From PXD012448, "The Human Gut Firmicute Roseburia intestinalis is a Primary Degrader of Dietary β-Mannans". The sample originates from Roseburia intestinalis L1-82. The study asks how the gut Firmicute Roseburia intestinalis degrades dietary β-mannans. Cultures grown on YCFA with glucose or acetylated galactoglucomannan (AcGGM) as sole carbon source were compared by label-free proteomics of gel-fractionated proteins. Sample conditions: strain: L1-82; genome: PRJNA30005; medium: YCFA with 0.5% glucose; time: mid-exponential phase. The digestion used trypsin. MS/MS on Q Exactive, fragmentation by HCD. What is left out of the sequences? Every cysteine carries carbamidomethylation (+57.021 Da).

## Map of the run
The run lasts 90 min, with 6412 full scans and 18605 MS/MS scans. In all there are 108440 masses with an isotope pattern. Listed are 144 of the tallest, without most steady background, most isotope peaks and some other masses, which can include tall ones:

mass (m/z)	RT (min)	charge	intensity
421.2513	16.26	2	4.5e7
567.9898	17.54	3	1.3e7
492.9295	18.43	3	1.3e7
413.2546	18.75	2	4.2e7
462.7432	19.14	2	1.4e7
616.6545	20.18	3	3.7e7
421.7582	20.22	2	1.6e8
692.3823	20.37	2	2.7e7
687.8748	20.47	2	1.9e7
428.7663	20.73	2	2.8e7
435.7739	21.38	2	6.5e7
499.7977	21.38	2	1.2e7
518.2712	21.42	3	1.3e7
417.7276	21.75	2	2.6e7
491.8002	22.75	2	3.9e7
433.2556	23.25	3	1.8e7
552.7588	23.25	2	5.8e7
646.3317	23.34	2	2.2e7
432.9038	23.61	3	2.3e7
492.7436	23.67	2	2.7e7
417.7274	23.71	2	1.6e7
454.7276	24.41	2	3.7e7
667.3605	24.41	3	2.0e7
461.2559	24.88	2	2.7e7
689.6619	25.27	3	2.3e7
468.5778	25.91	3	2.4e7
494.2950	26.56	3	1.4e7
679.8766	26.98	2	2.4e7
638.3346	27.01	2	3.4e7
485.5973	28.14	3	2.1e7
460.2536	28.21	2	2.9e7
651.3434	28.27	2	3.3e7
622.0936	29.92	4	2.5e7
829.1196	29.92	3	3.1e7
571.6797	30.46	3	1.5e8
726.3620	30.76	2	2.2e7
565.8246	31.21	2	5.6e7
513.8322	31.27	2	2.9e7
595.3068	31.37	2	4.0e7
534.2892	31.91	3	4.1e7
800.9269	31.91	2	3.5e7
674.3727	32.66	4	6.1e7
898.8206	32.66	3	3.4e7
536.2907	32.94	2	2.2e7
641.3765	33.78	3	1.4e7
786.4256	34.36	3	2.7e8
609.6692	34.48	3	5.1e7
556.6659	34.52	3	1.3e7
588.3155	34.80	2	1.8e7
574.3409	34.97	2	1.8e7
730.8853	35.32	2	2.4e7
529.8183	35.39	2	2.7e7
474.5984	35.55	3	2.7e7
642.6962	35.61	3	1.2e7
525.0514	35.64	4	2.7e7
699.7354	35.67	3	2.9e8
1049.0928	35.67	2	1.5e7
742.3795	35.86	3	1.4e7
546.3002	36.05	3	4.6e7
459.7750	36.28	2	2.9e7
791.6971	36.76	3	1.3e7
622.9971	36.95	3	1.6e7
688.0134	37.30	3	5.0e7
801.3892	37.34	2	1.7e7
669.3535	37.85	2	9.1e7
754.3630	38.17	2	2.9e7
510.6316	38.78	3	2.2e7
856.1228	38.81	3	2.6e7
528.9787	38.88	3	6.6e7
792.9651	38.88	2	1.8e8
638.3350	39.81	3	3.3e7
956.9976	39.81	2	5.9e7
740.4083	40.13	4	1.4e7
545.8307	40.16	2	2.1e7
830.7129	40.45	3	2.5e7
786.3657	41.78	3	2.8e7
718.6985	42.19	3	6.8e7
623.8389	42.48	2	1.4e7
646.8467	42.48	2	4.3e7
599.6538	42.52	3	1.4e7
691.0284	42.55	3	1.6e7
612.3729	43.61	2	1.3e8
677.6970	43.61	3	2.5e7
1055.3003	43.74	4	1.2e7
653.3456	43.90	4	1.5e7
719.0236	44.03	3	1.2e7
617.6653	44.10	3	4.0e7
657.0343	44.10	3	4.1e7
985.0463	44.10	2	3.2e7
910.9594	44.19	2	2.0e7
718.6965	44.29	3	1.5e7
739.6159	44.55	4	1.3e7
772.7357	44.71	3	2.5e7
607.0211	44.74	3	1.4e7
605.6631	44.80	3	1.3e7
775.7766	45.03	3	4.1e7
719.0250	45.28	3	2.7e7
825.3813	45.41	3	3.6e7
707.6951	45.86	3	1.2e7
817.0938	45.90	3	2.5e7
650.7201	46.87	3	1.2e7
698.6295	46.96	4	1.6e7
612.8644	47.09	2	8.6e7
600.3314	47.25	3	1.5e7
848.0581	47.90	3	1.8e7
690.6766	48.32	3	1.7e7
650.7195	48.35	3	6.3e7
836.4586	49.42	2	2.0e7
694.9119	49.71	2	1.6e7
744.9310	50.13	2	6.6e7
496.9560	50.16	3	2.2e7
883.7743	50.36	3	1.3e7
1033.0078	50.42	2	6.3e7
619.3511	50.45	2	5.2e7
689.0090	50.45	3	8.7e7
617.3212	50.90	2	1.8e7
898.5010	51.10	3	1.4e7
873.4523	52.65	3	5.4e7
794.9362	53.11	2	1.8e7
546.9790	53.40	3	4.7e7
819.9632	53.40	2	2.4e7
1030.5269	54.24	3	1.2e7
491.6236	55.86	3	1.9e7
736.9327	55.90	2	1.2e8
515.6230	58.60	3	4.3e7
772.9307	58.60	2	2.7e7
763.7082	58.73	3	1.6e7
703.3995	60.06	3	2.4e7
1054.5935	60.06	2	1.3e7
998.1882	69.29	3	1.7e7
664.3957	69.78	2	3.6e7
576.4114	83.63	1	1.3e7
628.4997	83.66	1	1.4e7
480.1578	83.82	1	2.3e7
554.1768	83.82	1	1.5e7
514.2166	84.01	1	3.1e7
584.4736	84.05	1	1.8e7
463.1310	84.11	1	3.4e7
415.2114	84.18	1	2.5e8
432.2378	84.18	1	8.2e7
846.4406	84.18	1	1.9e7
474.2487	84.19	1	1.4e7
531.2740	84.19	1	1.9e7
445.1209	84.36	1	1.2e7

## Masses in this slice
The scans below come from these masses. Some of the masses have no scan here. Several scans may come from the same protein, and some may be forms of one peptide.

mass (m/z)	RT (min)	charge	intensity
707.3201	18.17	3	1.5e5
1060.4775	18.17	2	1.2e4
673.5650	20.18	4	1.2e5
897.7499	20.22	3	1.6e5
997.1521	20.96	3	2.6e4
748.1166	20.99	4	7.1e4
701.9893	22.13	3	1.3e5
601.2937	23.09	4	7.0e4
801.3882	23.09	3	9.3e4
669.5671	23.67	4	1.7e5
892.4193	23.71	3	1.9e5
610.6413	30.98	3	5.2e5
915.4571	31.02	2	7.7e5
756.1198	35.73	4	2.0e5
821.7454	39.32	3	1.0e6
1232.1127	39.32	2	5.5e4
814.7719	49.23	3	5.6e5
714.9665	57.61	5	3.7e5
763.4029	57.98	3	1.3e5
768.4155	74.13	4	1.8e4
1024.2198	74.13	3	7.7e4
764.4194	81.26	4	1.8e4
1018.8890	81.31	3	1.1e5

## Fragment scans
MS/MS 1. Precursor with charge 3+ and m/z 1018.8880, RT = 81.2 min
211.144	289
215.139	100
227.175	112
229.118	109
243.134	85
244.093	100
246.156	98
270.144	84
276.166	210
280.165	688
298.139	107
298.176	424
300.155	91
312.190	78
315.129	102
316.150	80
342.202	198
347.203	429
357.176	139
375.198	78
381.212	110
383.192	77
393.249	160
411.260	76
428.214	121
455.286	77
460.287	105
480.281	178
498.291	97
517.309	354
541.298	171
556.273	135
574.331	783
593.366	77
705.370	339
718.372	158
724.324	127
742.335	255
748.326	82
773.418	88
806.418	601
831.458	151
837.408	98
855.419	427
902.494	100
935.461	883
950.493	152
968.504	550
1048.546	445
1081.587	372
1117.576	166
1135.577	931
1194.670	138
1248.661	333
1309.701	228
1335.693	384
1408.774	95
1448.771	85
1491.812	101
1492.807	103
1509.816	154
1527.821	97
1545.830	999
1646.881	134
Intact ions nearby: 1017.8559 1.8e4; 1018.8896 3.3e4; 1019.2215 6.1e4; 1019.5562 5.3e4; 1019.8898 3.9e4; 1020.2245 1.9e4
Call: LAGDAGAGEILLLDVTPLSLSIETMGGIATR, probability 0.99
Fragment matches:
y2 276.166
y3 347.203
y4 460.287
y5 517.309
y6 574.331
y7 705.370
y8 806.418
y9 935.461
y10 1048.546
y11 1135.577
y12 1248.661
y13 1335.693
y14 1448.771
y15 1545.830
y15^2 773.418
y16 1646.881
b4 357.176
b5 428.214
b7 556.273
b9 742.335
b10 855.419
b11 968.504
b12 1081.587
b13 1194.670
b14 1309.701
b15 1408.774
b16 1509.816
y11-18 1117.576
y15-18 1527.821
b9-18 724.324
b10-18 837.408
b11-18 950.493
b16-18 1491.812
int PL 211.144
int EI-28 215.139
int IL 227.175
int LD 229.118
int EI 243.134
int AGD 244.093
int VTP-18 280.165
int DVT-18 298.139
int VTP 298.176
int GEI 300.155
int TPL 312.190
int AGDA 315.129
int DVT 316.150
int LLD 342.202
int VTPL 411.260
int LLLD 455.286
int PLSLS 498.291
b16-18 isotope 1492.807

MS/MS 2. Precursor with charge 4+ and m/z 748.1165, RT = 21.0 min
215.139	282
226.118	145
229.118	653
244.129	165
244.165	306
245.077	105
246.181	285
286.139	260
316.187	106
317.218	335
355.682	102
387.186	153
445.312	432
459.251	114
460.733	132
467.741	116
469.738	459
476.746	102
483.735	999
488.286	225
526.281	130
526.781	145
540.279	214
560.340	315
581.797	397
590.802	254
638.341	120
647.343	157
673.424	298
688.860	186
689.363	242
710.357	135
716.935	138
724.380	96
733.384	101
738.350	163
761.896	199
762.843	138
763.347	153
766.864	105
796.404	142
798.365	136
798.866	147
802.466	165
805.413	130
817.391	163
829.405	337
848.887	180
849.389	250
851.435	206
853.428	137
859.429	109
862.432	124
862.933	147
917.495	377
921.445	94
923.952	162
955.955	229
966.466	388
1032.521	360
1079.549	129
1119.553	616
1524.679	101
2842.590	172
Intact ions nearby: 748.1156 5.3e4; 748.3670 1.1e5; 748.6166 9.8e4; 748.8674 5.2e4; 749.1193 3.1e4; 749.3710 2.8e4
Call: DLGTGKEQHITITAGSNM(ox)SDDEIDKAVK, probability 0.99
Fragment matches:
y2 246.181
y3 317.218
y4 445.312
y5 560.340
y6 673.424
y7 802.466
y8 917.495
y8^2 459.251
y9 1032.521
y10 1119.553
y14 1524.679
y14^2 762.843
y15^2 798.365
y16^2 848.887
y18^2 955.955
b2 229.118
b3 286.139
b4 387.186
b8 829.405
b9 966.466
b9^2 483.735
b10 1079.549
b10^2 540.279
b11^2 590.802
b12^2 647.343
b14^2 733.384
b15^2 761.896
b16^2 805.413
b17^2 862.432
y18-64^2 923.952
b11-18^2 581.797
b12-18^2 638.341
b13-18^2 688.860
b14-18^2 724.380
b16-18^2 796.404
b17-18^2 853.428
int IT 215.139
int DK 244.129
int DE 245.077
int TIT 316.187
b13-18^2 isotope 689.363
y14^2 isotope 763.347
y15^2 isotope 798.866
y16^2 isotope 849.389
b17^2 isotope 862.933

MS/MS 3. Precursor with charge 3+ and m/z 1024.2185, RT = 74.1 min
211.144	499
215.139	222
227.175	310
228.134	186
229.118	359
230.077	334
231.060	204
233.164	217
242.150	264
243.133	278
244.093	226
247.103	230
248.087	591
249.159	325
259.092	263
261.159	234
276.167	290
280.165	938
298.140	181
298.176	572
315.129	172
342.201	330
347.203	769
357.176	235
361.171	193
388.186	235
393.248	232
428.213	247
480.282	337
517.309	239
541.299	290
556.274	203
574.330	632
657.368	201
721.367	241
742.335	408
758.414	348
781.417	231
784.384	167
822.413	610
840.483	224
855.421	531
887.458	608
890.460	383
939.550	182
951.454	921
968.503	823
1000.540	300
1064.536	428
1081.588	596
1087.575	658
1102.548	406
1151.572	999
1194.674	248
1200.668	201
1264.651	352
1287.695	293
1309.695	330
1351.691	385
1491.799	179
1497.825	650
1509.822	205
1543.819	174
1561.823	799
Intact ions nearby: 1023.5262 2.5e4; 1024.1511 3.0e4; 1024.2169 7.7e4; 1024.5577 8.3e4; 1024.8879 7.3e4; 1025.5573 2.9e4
Against scan 1, this peptide measures about 15.99 Da heavier. Recurring here: that scan's b12, b13, b14, b16, y2, y3, y5 and y6. Shifted by that mass: scan 1's y7 to 721.367, y8 to 822.413, y9 to 951.454, y10 to 1064.536, y11 to 1151.572.
Call: LAGDAGAGEILLLDVTPLSLSIETM(ox)GGIATR, probability 0.99
Fragment matches:
y2 276.167
y3 347.203
y5 517.309
y6 574.330
y7 721.367
y8 822.413
y9 951.454
y10 1064.536
y11 1151.572
y12 1264.651
y13 1351.691
y15 1561.823
y15^2 781.417
b3 242.150
b4 357.176
b5 428.213
b7 556.274
b9 742.335
b10 855.421
b11 968.503
b12 1081.588
b13 1194.674
b14 1309.695
b16 1509.822
y7-64 657.368
y8-64 758.414
y9-64 887.458
y10-64 1000.540
y11-64 1087.575
y13-64 1287.695
y15-64 1497.825
y15-18 1543.819
b16-18 1491.799
int PL 211.144
int EI-28 215.139
int IL 227.175
int GGI 228.134
int LD 229.118
int EI 243.133
int AGD 244.093
int VTP-18 280.165
int VTP 298.176
int AGDA 315.129
int LLD 342.201

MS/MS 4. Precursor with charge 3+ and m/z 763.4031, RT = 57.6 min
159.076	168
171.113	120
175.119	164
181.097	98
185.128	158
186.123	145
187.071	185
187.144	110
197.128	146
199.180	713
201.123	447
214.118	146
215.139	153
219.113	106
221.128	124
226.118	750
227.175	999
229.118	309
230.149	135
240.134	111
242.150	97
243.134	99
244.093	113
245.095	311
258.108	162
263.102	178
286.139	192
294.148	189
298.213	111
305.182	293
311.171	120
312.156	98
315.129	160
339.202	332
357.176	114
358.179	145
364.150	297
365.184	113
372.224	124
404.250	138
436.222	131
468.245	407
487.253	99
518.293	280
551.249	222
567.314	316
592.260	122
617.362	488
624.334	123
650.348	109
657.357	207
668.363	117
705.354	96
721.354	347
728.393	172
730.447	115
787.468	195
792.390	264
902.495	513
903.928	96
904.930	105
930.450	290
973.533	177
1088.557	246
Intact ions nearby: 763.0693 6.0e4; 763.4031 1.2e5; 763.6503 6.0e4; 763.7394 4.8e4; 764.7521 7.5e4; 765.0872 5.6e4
Call: GVPQIEVTFDIDAN(deam)GIVNVSAK via the M+1 peak, probability 0.90
Fragment matches:
y3 305.182
y4 404.250
y5 518.293
y6 617.362
y7 730.447
y8 787.468
y9 902.495
y10 973.533
y11 1088.557
b6 624.334
y2-17 201.123
b4-17 365.184
int AN(deam)G 244.093
int N(deam)GI 286.139
int PQI 339.202
int AN(deam)GI 357.176
int TFD 364.150
int PQIE 468.245
int PQIEV 567.314
int PQIEVT 668.363

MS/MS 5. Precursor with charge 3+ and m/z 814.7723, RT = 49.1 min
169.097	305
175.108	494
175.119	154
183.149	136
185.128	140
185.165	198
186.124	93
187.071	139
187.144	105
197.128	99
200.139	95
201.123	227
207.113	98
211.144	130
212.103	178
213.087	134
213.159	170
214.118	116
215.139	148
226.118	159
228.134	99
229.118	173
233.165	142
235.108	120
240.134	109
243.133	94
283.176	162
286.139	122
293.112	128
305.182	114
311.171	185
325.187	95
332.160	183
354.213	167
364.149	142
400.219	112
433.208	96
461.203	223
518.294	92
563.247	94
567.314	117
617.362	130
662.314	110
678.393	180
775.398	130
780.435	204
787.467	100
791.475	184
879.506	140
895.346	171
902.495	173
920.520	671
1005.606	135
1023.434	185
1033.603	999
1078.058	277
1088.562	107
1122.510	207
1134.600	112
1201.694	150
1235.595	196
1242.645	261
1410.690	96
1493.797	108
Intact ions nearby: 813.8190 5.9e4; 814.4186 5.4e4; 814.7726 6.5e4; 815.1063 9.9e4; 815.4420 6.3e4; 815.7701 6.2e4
Call: RGVPQIEVTFDIDANGIVNVSAK, probability 0.90
Fragment matches:
y3 305.182
y5 518.294
y6 617.362
y8 787.467
b7 780.435
b8 879.506
b11 1242.645
y2-18 200.139
y2-17 201.123
y22-18^2 1134.600

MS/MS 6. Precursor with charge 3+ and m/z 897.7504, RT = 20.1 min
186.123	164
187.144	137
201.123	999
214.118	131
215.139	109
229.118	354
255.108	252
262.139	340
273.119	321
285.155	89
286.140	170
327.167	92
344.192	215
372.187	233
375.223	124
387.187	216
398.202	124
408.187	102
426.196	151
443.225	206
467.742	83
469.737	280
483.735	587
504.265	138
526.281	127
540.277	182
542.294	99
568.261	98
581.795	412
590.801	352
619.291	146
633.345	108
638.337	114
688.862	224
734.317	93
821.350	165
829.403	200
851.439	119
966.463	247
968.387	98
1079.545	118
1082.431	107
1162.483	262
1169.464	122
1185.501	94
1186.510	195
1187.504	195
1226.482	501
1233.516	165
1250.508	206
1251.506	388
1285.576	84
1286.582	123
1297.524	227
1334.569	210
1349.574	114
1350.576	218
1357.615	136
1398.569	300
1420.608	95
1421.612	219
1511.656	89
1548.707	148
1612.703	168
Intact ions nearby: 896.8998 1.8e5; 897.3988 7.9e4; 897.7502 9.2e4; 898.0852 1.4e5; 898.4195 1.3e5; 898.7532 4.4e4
Against scan 2, the neutral mass is about 298.21 Da lighter. The peaks in common include scan 2's b3, b4, b8, b9, b9^2, b10, b10^2 and b11^2. Shifted by that mass: that scan's y5 to 262.139 (y2 here), y6 to 375.223 (y3 here), y7 to 504.265 (y4 here), y8 to 619.291 (y5 here), y9 to 734.317 (y6 here).
Call: DLGTGKEQHITITAGSNM(ox)SDDEIDK, probability 0.99
Fragment matches:
y2 262.139
y3 375.223
y4 504.265
y5 619.291
y6 734.317
y7 821.350
y8 968.387
y9 1082.431
y10 1169.464
y11 1226.482
y12 1297.524
y13 1398.569
y14 1511.656
y15 1612.703
b2 229.118
b3 286.140
b4 387.187
b8 829.403
b9 966.463
b9^2 483.735
b10 1079.545
b10^2 540.277
b11^2 590.801
y11-64 1162.483
y12-64 1233.516
y13-64 1334.569
y15-64 1548.707
b5-18 426.196
b11-18^2 581.795
b12-18^2 638.337
b13-18^2 688.862
a2 201.123
int GK 186.123
int IT-28 187.144
int IT 215.139
int GTGK 344.192
int GKEQ 443.225

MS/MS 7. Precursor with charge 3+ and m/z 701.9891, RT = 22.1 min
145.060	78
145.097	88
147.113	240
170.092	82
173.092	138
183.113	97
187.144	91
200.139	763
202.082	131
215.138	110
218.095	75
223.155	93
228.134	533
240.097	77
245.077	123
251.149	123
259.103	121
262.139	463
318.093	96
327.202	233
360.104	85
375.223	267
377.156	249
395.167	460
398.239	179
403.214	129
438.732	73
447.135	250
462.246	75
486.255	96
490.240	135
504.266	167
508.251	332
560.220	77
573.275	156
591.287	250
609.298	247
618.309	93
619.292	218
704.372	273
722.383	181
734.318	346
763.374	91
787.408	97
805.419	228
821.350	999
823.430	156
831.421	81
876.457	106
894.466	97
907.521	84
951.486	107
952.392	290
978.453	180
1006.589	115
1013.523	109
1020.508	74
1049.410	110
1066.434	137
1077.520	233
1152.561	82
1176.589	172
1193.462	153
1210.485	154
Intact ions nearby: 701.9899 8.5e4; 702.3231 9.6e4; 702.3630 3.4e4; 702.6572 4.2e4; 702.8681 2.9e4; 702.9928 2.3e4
Compared with scan 6, this peptide measures about 587.28 Da lighter. Recurring here: that scan's y2, y3, y4, y5, y6 and y7.
Call: EQHITITAGSNMSDDEIDK, probability 0.99
Fragment matches:
y1 147.113
y2 262.139
y3 375.223
y4 504.266
y5 619.292
y6 734.318
y7 821.350
y8 952.392
y9 1066.434
y11 1210.485
b3 395.167
b4 508.251
b5 609.298
b6 722.383
b7 823.430
b8 894.466
b9 951.486
b11 1152.561
y4-18 486.255
y9-17 1049.410
y11-17 1193.462
b2-18 240.097
b3-18 377.156
b4-18 490.240
b5-18 591.287
b6-18 704.372
b7-18 805.419
b7-18^2 403.214
b8-18 876.457
b8-18^2 438.732
b10-18 1020.508
int GS 145.060
int TA-28 145.097
int TA 173.092
int IT-28 187.144
int SN 202.082
int IT 215.138
int HI-28 223.155
int DE 245.077
int HI 251.149
int GSN 259.103
int SDD 318.093
int DDE 360.104
int SDDE 447.135
Probable second peptide in the scan: NIVVM(ox)NVNEVEK, charge 2, m/z 702.36; its peaks: b2 228.134, b3 327.202, y5 618.309, y7 831.421, y8 978.453, y9 1077.520, y10 1176.589

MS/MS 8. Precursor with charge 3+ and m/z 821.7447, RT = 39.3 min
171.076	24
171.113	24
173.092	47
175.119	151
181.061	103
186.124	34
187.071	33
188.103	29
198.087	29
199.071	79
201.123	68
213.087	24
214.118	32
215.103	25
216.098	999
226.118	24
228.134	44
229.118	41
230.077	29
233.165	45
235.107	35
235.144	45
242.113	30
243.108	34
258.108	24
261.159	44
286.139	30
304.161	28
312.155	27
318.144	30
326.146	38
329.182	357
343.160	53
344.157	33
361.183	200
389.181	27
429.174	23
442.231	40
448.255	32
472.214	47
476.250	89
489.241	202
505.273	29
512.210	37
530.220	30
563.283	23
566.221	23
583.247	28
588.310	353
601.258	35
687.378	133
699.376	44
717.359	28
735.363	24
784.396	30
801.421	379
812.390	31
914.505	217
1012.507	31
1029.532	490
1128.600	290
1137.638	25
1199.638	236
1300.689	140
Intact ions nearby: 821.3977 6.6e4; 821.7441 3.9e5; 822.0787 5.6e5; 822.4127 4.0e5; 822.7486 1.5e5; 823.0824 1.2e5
Call: SQIFSTAADNQTAVDINVVQGER, probability 0.99
Fragment matches:
y1 175.119
y2 304.161
y3 361.183
y4 489.241
y5 588.310
y6 687.378
y7 801.421
y8 914.505
y9 1029.532
y10 1128.600
y11 1199.638
y12 1300.689
b2 216.098
b3 329.182
b4 476.250
b5 563.283
b7 735.363
y3-17 344.157
y4-17 472.214
y7-17 784.396
y9-17 1012.507
b2-18 198.087
b2-17 199.071
b3-17 312.155
b7-18 717.359
a2 188.103
a4 448.255
int AV 171.113
int TA 173.092
int NV-28 186.124
int AD 187.071
int DI-28 201.123
int NV 214.118
int VD 215.103
int IN 228.134
int DI 229.118
int DN 230.077
int IF-28 233.165
int FS 235.107
int NQ 243.108
int AAD 258.108
int IF 261.159
int AVD 286.139
int DIN 343.160
int ADNQ 429.174
int VDIN 442.231

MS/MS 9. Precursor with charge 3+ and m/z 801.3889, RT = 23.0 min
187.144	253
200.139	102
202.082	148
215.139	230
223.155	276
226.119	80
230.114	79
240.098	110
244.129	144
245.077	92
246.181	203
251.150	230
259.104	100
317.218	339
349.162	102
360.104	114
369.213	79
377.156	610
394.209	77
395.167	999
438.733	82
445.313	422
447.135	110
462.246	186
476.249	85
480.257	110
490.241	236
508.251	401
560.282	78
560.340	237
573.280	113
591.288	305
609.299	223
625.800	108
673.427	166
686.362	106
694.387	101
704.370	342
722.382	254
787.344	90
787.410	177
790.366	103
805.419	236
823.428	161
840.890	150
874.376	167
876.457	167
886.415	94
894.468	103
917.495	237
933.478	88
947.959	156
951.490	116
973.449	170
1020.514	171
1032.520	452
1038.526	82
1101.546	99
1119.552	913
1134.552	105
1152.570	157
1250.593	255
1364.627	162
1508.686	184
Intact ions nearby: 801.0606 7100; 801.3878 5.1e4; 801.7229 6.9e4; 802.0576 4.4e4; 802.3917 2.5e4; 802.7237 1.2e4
Compared with scan 7, this peptide measures about 298.20 Da heavier. Shared peaks include that scan's b3, b4, b5, b6, b7, b8, b9 and b11. Shifted by that mass: scan 7's y1 to 445.313 (y4 here), y2 to 560.340 (y5 here), y3 to 673.427 (y6 here), y5 to 917.495 (y8 here), y6 to 1032.520 (y9 here).
Call: EQHITITAGSNMSDDEIDKAVK, probability 0.99
Fragment matches:
y2 246.181
y3 317.218
y4 445.313
y5 560.340
y6 673.427
y8 917.495
y9 1032.520
y10 1119.552
y10^2 560.282
y11 1250.593
y11^2 625.800
y12 1364.627
y14 1508.686
y15^2 790.366
y16^2 840.890
y18^2 947.959
b3 395.167
b4 508.251
b5 609.299
b6 722.382
b7 823.428
b8 894.468
b9 951.490
b9^2 476.249
b10 1038.526
b11 1152.570
y10-18 1101.546
b2-18 240.098
b3-18 377.156
b4-18 490.241
b5-18 591.288
b6-18 704.370
b7-18 805.419
b8-18 876.457
b8-18^2 438.733
b9-18 933.478
b10-18 1020.514
b11-18 1134.552
a2 230.114
a4 480.257
a6 694.387
int IT-28 187.144
int KA 200.139
int SN 202.082
int IT 215.139
int HI-28 223.155
int DK 244.129
int DE 245.077
int HI 251.150
int GSN 259.104
int DDE 360.104
int SDDE 447.135

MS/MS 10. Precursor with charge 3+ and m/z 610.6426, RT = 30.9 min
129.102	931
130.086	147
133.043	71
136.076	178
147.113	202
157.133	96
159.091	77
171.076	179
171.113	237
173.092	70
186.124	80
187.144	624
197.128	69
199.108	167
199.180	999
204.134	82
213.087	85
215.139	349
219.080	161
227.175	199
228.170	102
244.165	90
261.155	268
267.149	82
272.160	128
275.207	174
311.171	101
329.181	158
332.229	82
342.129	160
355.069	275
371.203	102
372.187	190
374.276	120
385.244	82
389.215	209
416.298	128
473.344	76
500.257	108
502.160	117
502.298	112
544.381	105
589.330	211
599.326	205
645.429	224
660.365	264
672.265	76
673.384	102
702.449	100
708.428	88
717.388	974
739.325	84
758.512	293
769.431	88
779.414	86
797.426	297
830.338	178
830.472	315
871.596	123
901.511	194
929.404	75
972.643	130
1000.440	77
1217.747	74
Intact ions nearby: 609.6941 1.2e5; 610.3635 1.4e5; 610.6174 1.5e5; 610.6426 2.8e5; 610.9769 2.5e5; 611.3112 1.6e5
Call: TLNPDECVAIGASIQGGK, probability 0.99
Fragment matches:
y1 147.113
y2 204.134
y3 261.155
y4 389.215
y5 502.298
y6 589.330
y7 660.365
y8 717.388
y9 830.472
y10 901.511
b2 215.139
b3 329.181
b7 830.338
b8 929.404
b9 1000.440
y1-18 129.102
y1-17 130.086
y2-18 186.124
y4-18 371.203
y4-17 372.187
b2-18 197.128
b3-18 311.171
a2 187.144
int ASI 272.160
int PDE 342.129
int PDEC 502.160
int PDECVA 672.265
imm(C(cam)) 133.043
Probable second peptide in the scan: LIGSAQRVPTPTGSTTILTAVVKK, charge 4, m/z 610.37; its peaks: b2 227.175, y2 275.207, y3 374.276, y4 473.344, y5 544.381, y6 645.429, y7 758.512, y8 871.596, y9 972.643, y12 1217.747

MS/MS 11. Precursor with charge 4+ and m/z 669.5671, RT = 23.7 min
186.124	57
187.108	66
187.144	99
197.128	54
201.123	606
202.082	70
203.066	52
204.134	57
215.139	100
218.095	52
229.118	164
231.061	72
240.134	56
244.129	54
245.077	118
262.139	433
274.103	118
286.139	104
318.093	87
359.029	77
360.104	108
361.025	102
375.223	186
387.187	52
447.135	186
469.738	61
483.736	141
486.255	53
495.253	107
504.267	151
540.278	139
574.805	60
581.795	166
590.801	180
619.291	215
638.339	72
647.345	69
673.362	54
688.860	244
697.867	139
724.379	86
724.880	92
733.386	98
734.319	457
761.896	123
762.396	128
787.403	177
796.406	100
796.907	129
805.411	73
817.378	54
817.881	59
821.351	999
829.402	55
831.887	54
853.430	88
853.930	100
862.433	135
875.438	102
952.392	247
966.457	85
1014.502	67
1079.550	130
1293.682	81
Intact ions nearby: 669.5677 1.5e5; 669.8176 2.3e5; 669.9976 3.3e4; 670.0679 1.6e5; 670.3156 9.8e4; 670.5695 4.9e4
Relative to scan 6, this peptide measures about 15.99 Da lighter. Shared peaks include scan 6's b10^2, b11^2, y2, y3, y4, y5, y6 and y7. Moved by the same mass: scan 6's y8 to 952.392.
Call: DLGTGKEQHITITAGSNMSDDEIDK, probability 0.99
Fragment matches:
y2 262.139
y3 375.223
y4 504.267
y5 619.291
y6 734.319
y7 821.351
y8 952.392
b2 229.118
b3 286.139
b4 387.187
b8 829.402
b9 966.457
b9^2 483.736
b10 1079.550
b10^2 540.278
b11^2 590.801
b12 1293.682
b12^2 647.345
b13^2 697.867
b14^2 733.386
b15^2 761.896
b16^2 805.411
b17^2 862.433
y2-18 244.129
y4-18 486.255
b11-18^2 581.795
b12-18^2 638.339
b13-18^2 688.860
b14-18^2 724.379
b16-18^2 796.406
b17-18^2 853.430
a2 201.123
int GK 186.124
int IT-28 187.144
int IT-18 197.128
int SN 202.082
int SD 203.066
int IT 215.139
int DD 231.061
int DE 245.077
int SDD 318.093
int DDE 360.104
int SDDE 447.135
b14-18^2 isotope 724.880
b15^2 isotope 762.396
b16-18^2 isotope 796.907
b17-18^2 isotope 853.930

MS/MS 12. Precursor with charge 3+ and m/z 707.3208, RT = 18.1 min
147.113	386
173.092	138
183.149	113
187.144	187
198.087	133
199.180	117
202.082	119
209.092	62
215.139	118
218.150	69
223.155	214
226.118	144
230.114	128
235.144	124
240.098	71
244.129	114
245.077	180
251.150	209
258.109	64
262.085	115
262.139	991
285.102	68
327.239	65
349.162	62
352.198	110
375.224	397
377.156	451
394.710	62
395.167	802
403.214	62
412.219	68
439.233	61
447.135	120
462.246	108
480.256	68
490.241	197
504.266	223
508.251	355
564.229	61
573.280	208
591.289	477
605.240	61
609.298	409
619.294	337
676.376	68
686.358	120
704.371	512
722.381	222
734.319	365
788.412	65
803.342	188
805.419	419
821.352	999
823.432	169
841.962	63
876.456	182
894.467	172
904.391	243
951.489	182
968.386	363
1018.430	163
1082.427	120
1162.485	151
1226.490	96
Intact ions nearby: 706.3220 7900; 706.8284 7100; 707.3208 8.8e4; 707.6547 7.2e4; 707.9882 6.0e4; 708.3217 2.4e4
Relative to scan 7, this peptide measures about 16.00 Da heavier. Shared peaks include that scan's b9, y1, y2, y3, y4, y5, y6 and y7. Moved by the same mass: scan 7's y8 to 968.386, y9 to 1082.427, y11 to 1226.490.
Call: EQHITITAGSNM(ox)SDDEIDK, probability 0.99
Fragment matches:
y1 147.113
y2 262.139
y3 375.224
y4 504.266
y5 619.294
y6 734.319
y7 821.352
y8 968.386
y9 1082.427
y11 1226.490
b2 258.109
b3 395.167
b3^2 198.087
b4 508.251
b5 609.298
b6 722.381
b7 823.432
b7^2 412.219
b8 894.467
b9 951.489
y2-18 244.129
y7-18 803.342
y8-64 904.391
y9-64 1018.430
y11-64 1162.485
b2-18 240.098
b3-18 377.156
b4-18 490.241
b5-18 591.289
b6-18 704.371
b7-18 805.419
b7-18^2 403.214
b8-18 876.456
a2 230.114
a4 480.256
int TA 173.092
int IT-28 187.144
int SN 202.082
int IT 215.139
int HI-28 223.155
int DE 245.077
int HI 251.150
int NM(ox) 262.085
int HIT 352.198
int SDDE 447.135

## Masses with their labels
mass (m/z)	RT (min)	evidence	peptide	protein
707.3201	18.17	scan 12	EQHITITAGSNM(ox)SDDEIDK	dnaK
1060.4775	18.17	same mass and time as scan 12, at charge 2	EQHITITAGSNM(ox)SDDEIDK	dnaK
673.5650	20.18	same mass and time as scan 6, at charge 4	DLGTGKEQHITITAGSNM(ox)SDDEIDK	dnaK
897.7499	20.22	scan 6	DLGTGKEQHITITAGSNM(ox)SDDEIDK	dnaK
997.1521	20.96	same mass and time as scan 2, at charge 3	DLGTGKEQHITITAGSNM(ox)SDDEIDKAVK	dnaK
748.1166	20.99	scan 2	DLGTGKEQHITITAGSNM(ox)SDDEIDKAVK	dnaK
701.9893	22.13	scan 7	EQHITITAGSNMSDDEIDK	dnaK
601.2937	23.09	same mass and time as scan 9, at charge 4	EQHITITAGSNMSDDEIDKAVK	dnaK
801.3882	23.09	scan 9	EQHITITAGSNMSDDEIDKAVK	dnaK
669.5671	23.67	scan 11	DLGTGKEQHITITAGSNMSDDEIDK	dnaK
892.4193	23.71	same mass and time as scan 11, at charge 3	DLGTGKEQHITITAGSNMSDDEIDK	dnaK
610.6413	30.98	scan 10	TLNPDECVAIGASIQGGK	dnaK
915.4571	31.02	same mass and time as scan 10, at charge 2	TLNPDECVAIGASIQGGK	dnaK
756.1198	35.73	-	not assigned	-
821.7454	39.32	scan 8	SQIFSTAADNQTAVDINVVQGER	dnaK
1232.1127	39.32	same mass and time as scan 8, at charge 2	SQIFSTAADNQTAVDINVVQGER	dnaK
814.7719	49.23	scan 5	RGVPQIEVTFDIDANGIVNVSAK	dnaK
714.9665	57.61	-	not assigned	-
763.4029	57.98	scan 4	GVPQIEVTFDIDAN(deam)GIVNVSAK via the M+1 peak	dnaK
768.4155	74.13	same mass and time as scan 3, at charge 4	LAGDAGAGEILLLDVTPLSLSIETM(ox)GGIATR	dnaK
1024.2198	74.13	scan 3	LAGDAGAGEILLLDVTPLSLSIETM(ox)GGIATR	dnaK
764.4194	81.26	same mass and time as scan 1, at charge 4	LAGDAGAGEILLLDVTPLSLSIETMGGIATR	dnaK
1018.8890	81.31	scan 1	LAGDAGAGEILLLDVTPLSLSIETMGGIATR	dnaK

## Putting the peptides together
- Scans 1, 2, 3, 4, 5, 6, 7, 8, 9, 10, 11 and 12: 9 peptides of Chaperone protein DnaK (dnaK, C7GAI2). These scans cover residues 335-383, 396-418 and 440-490 of its 627 residues.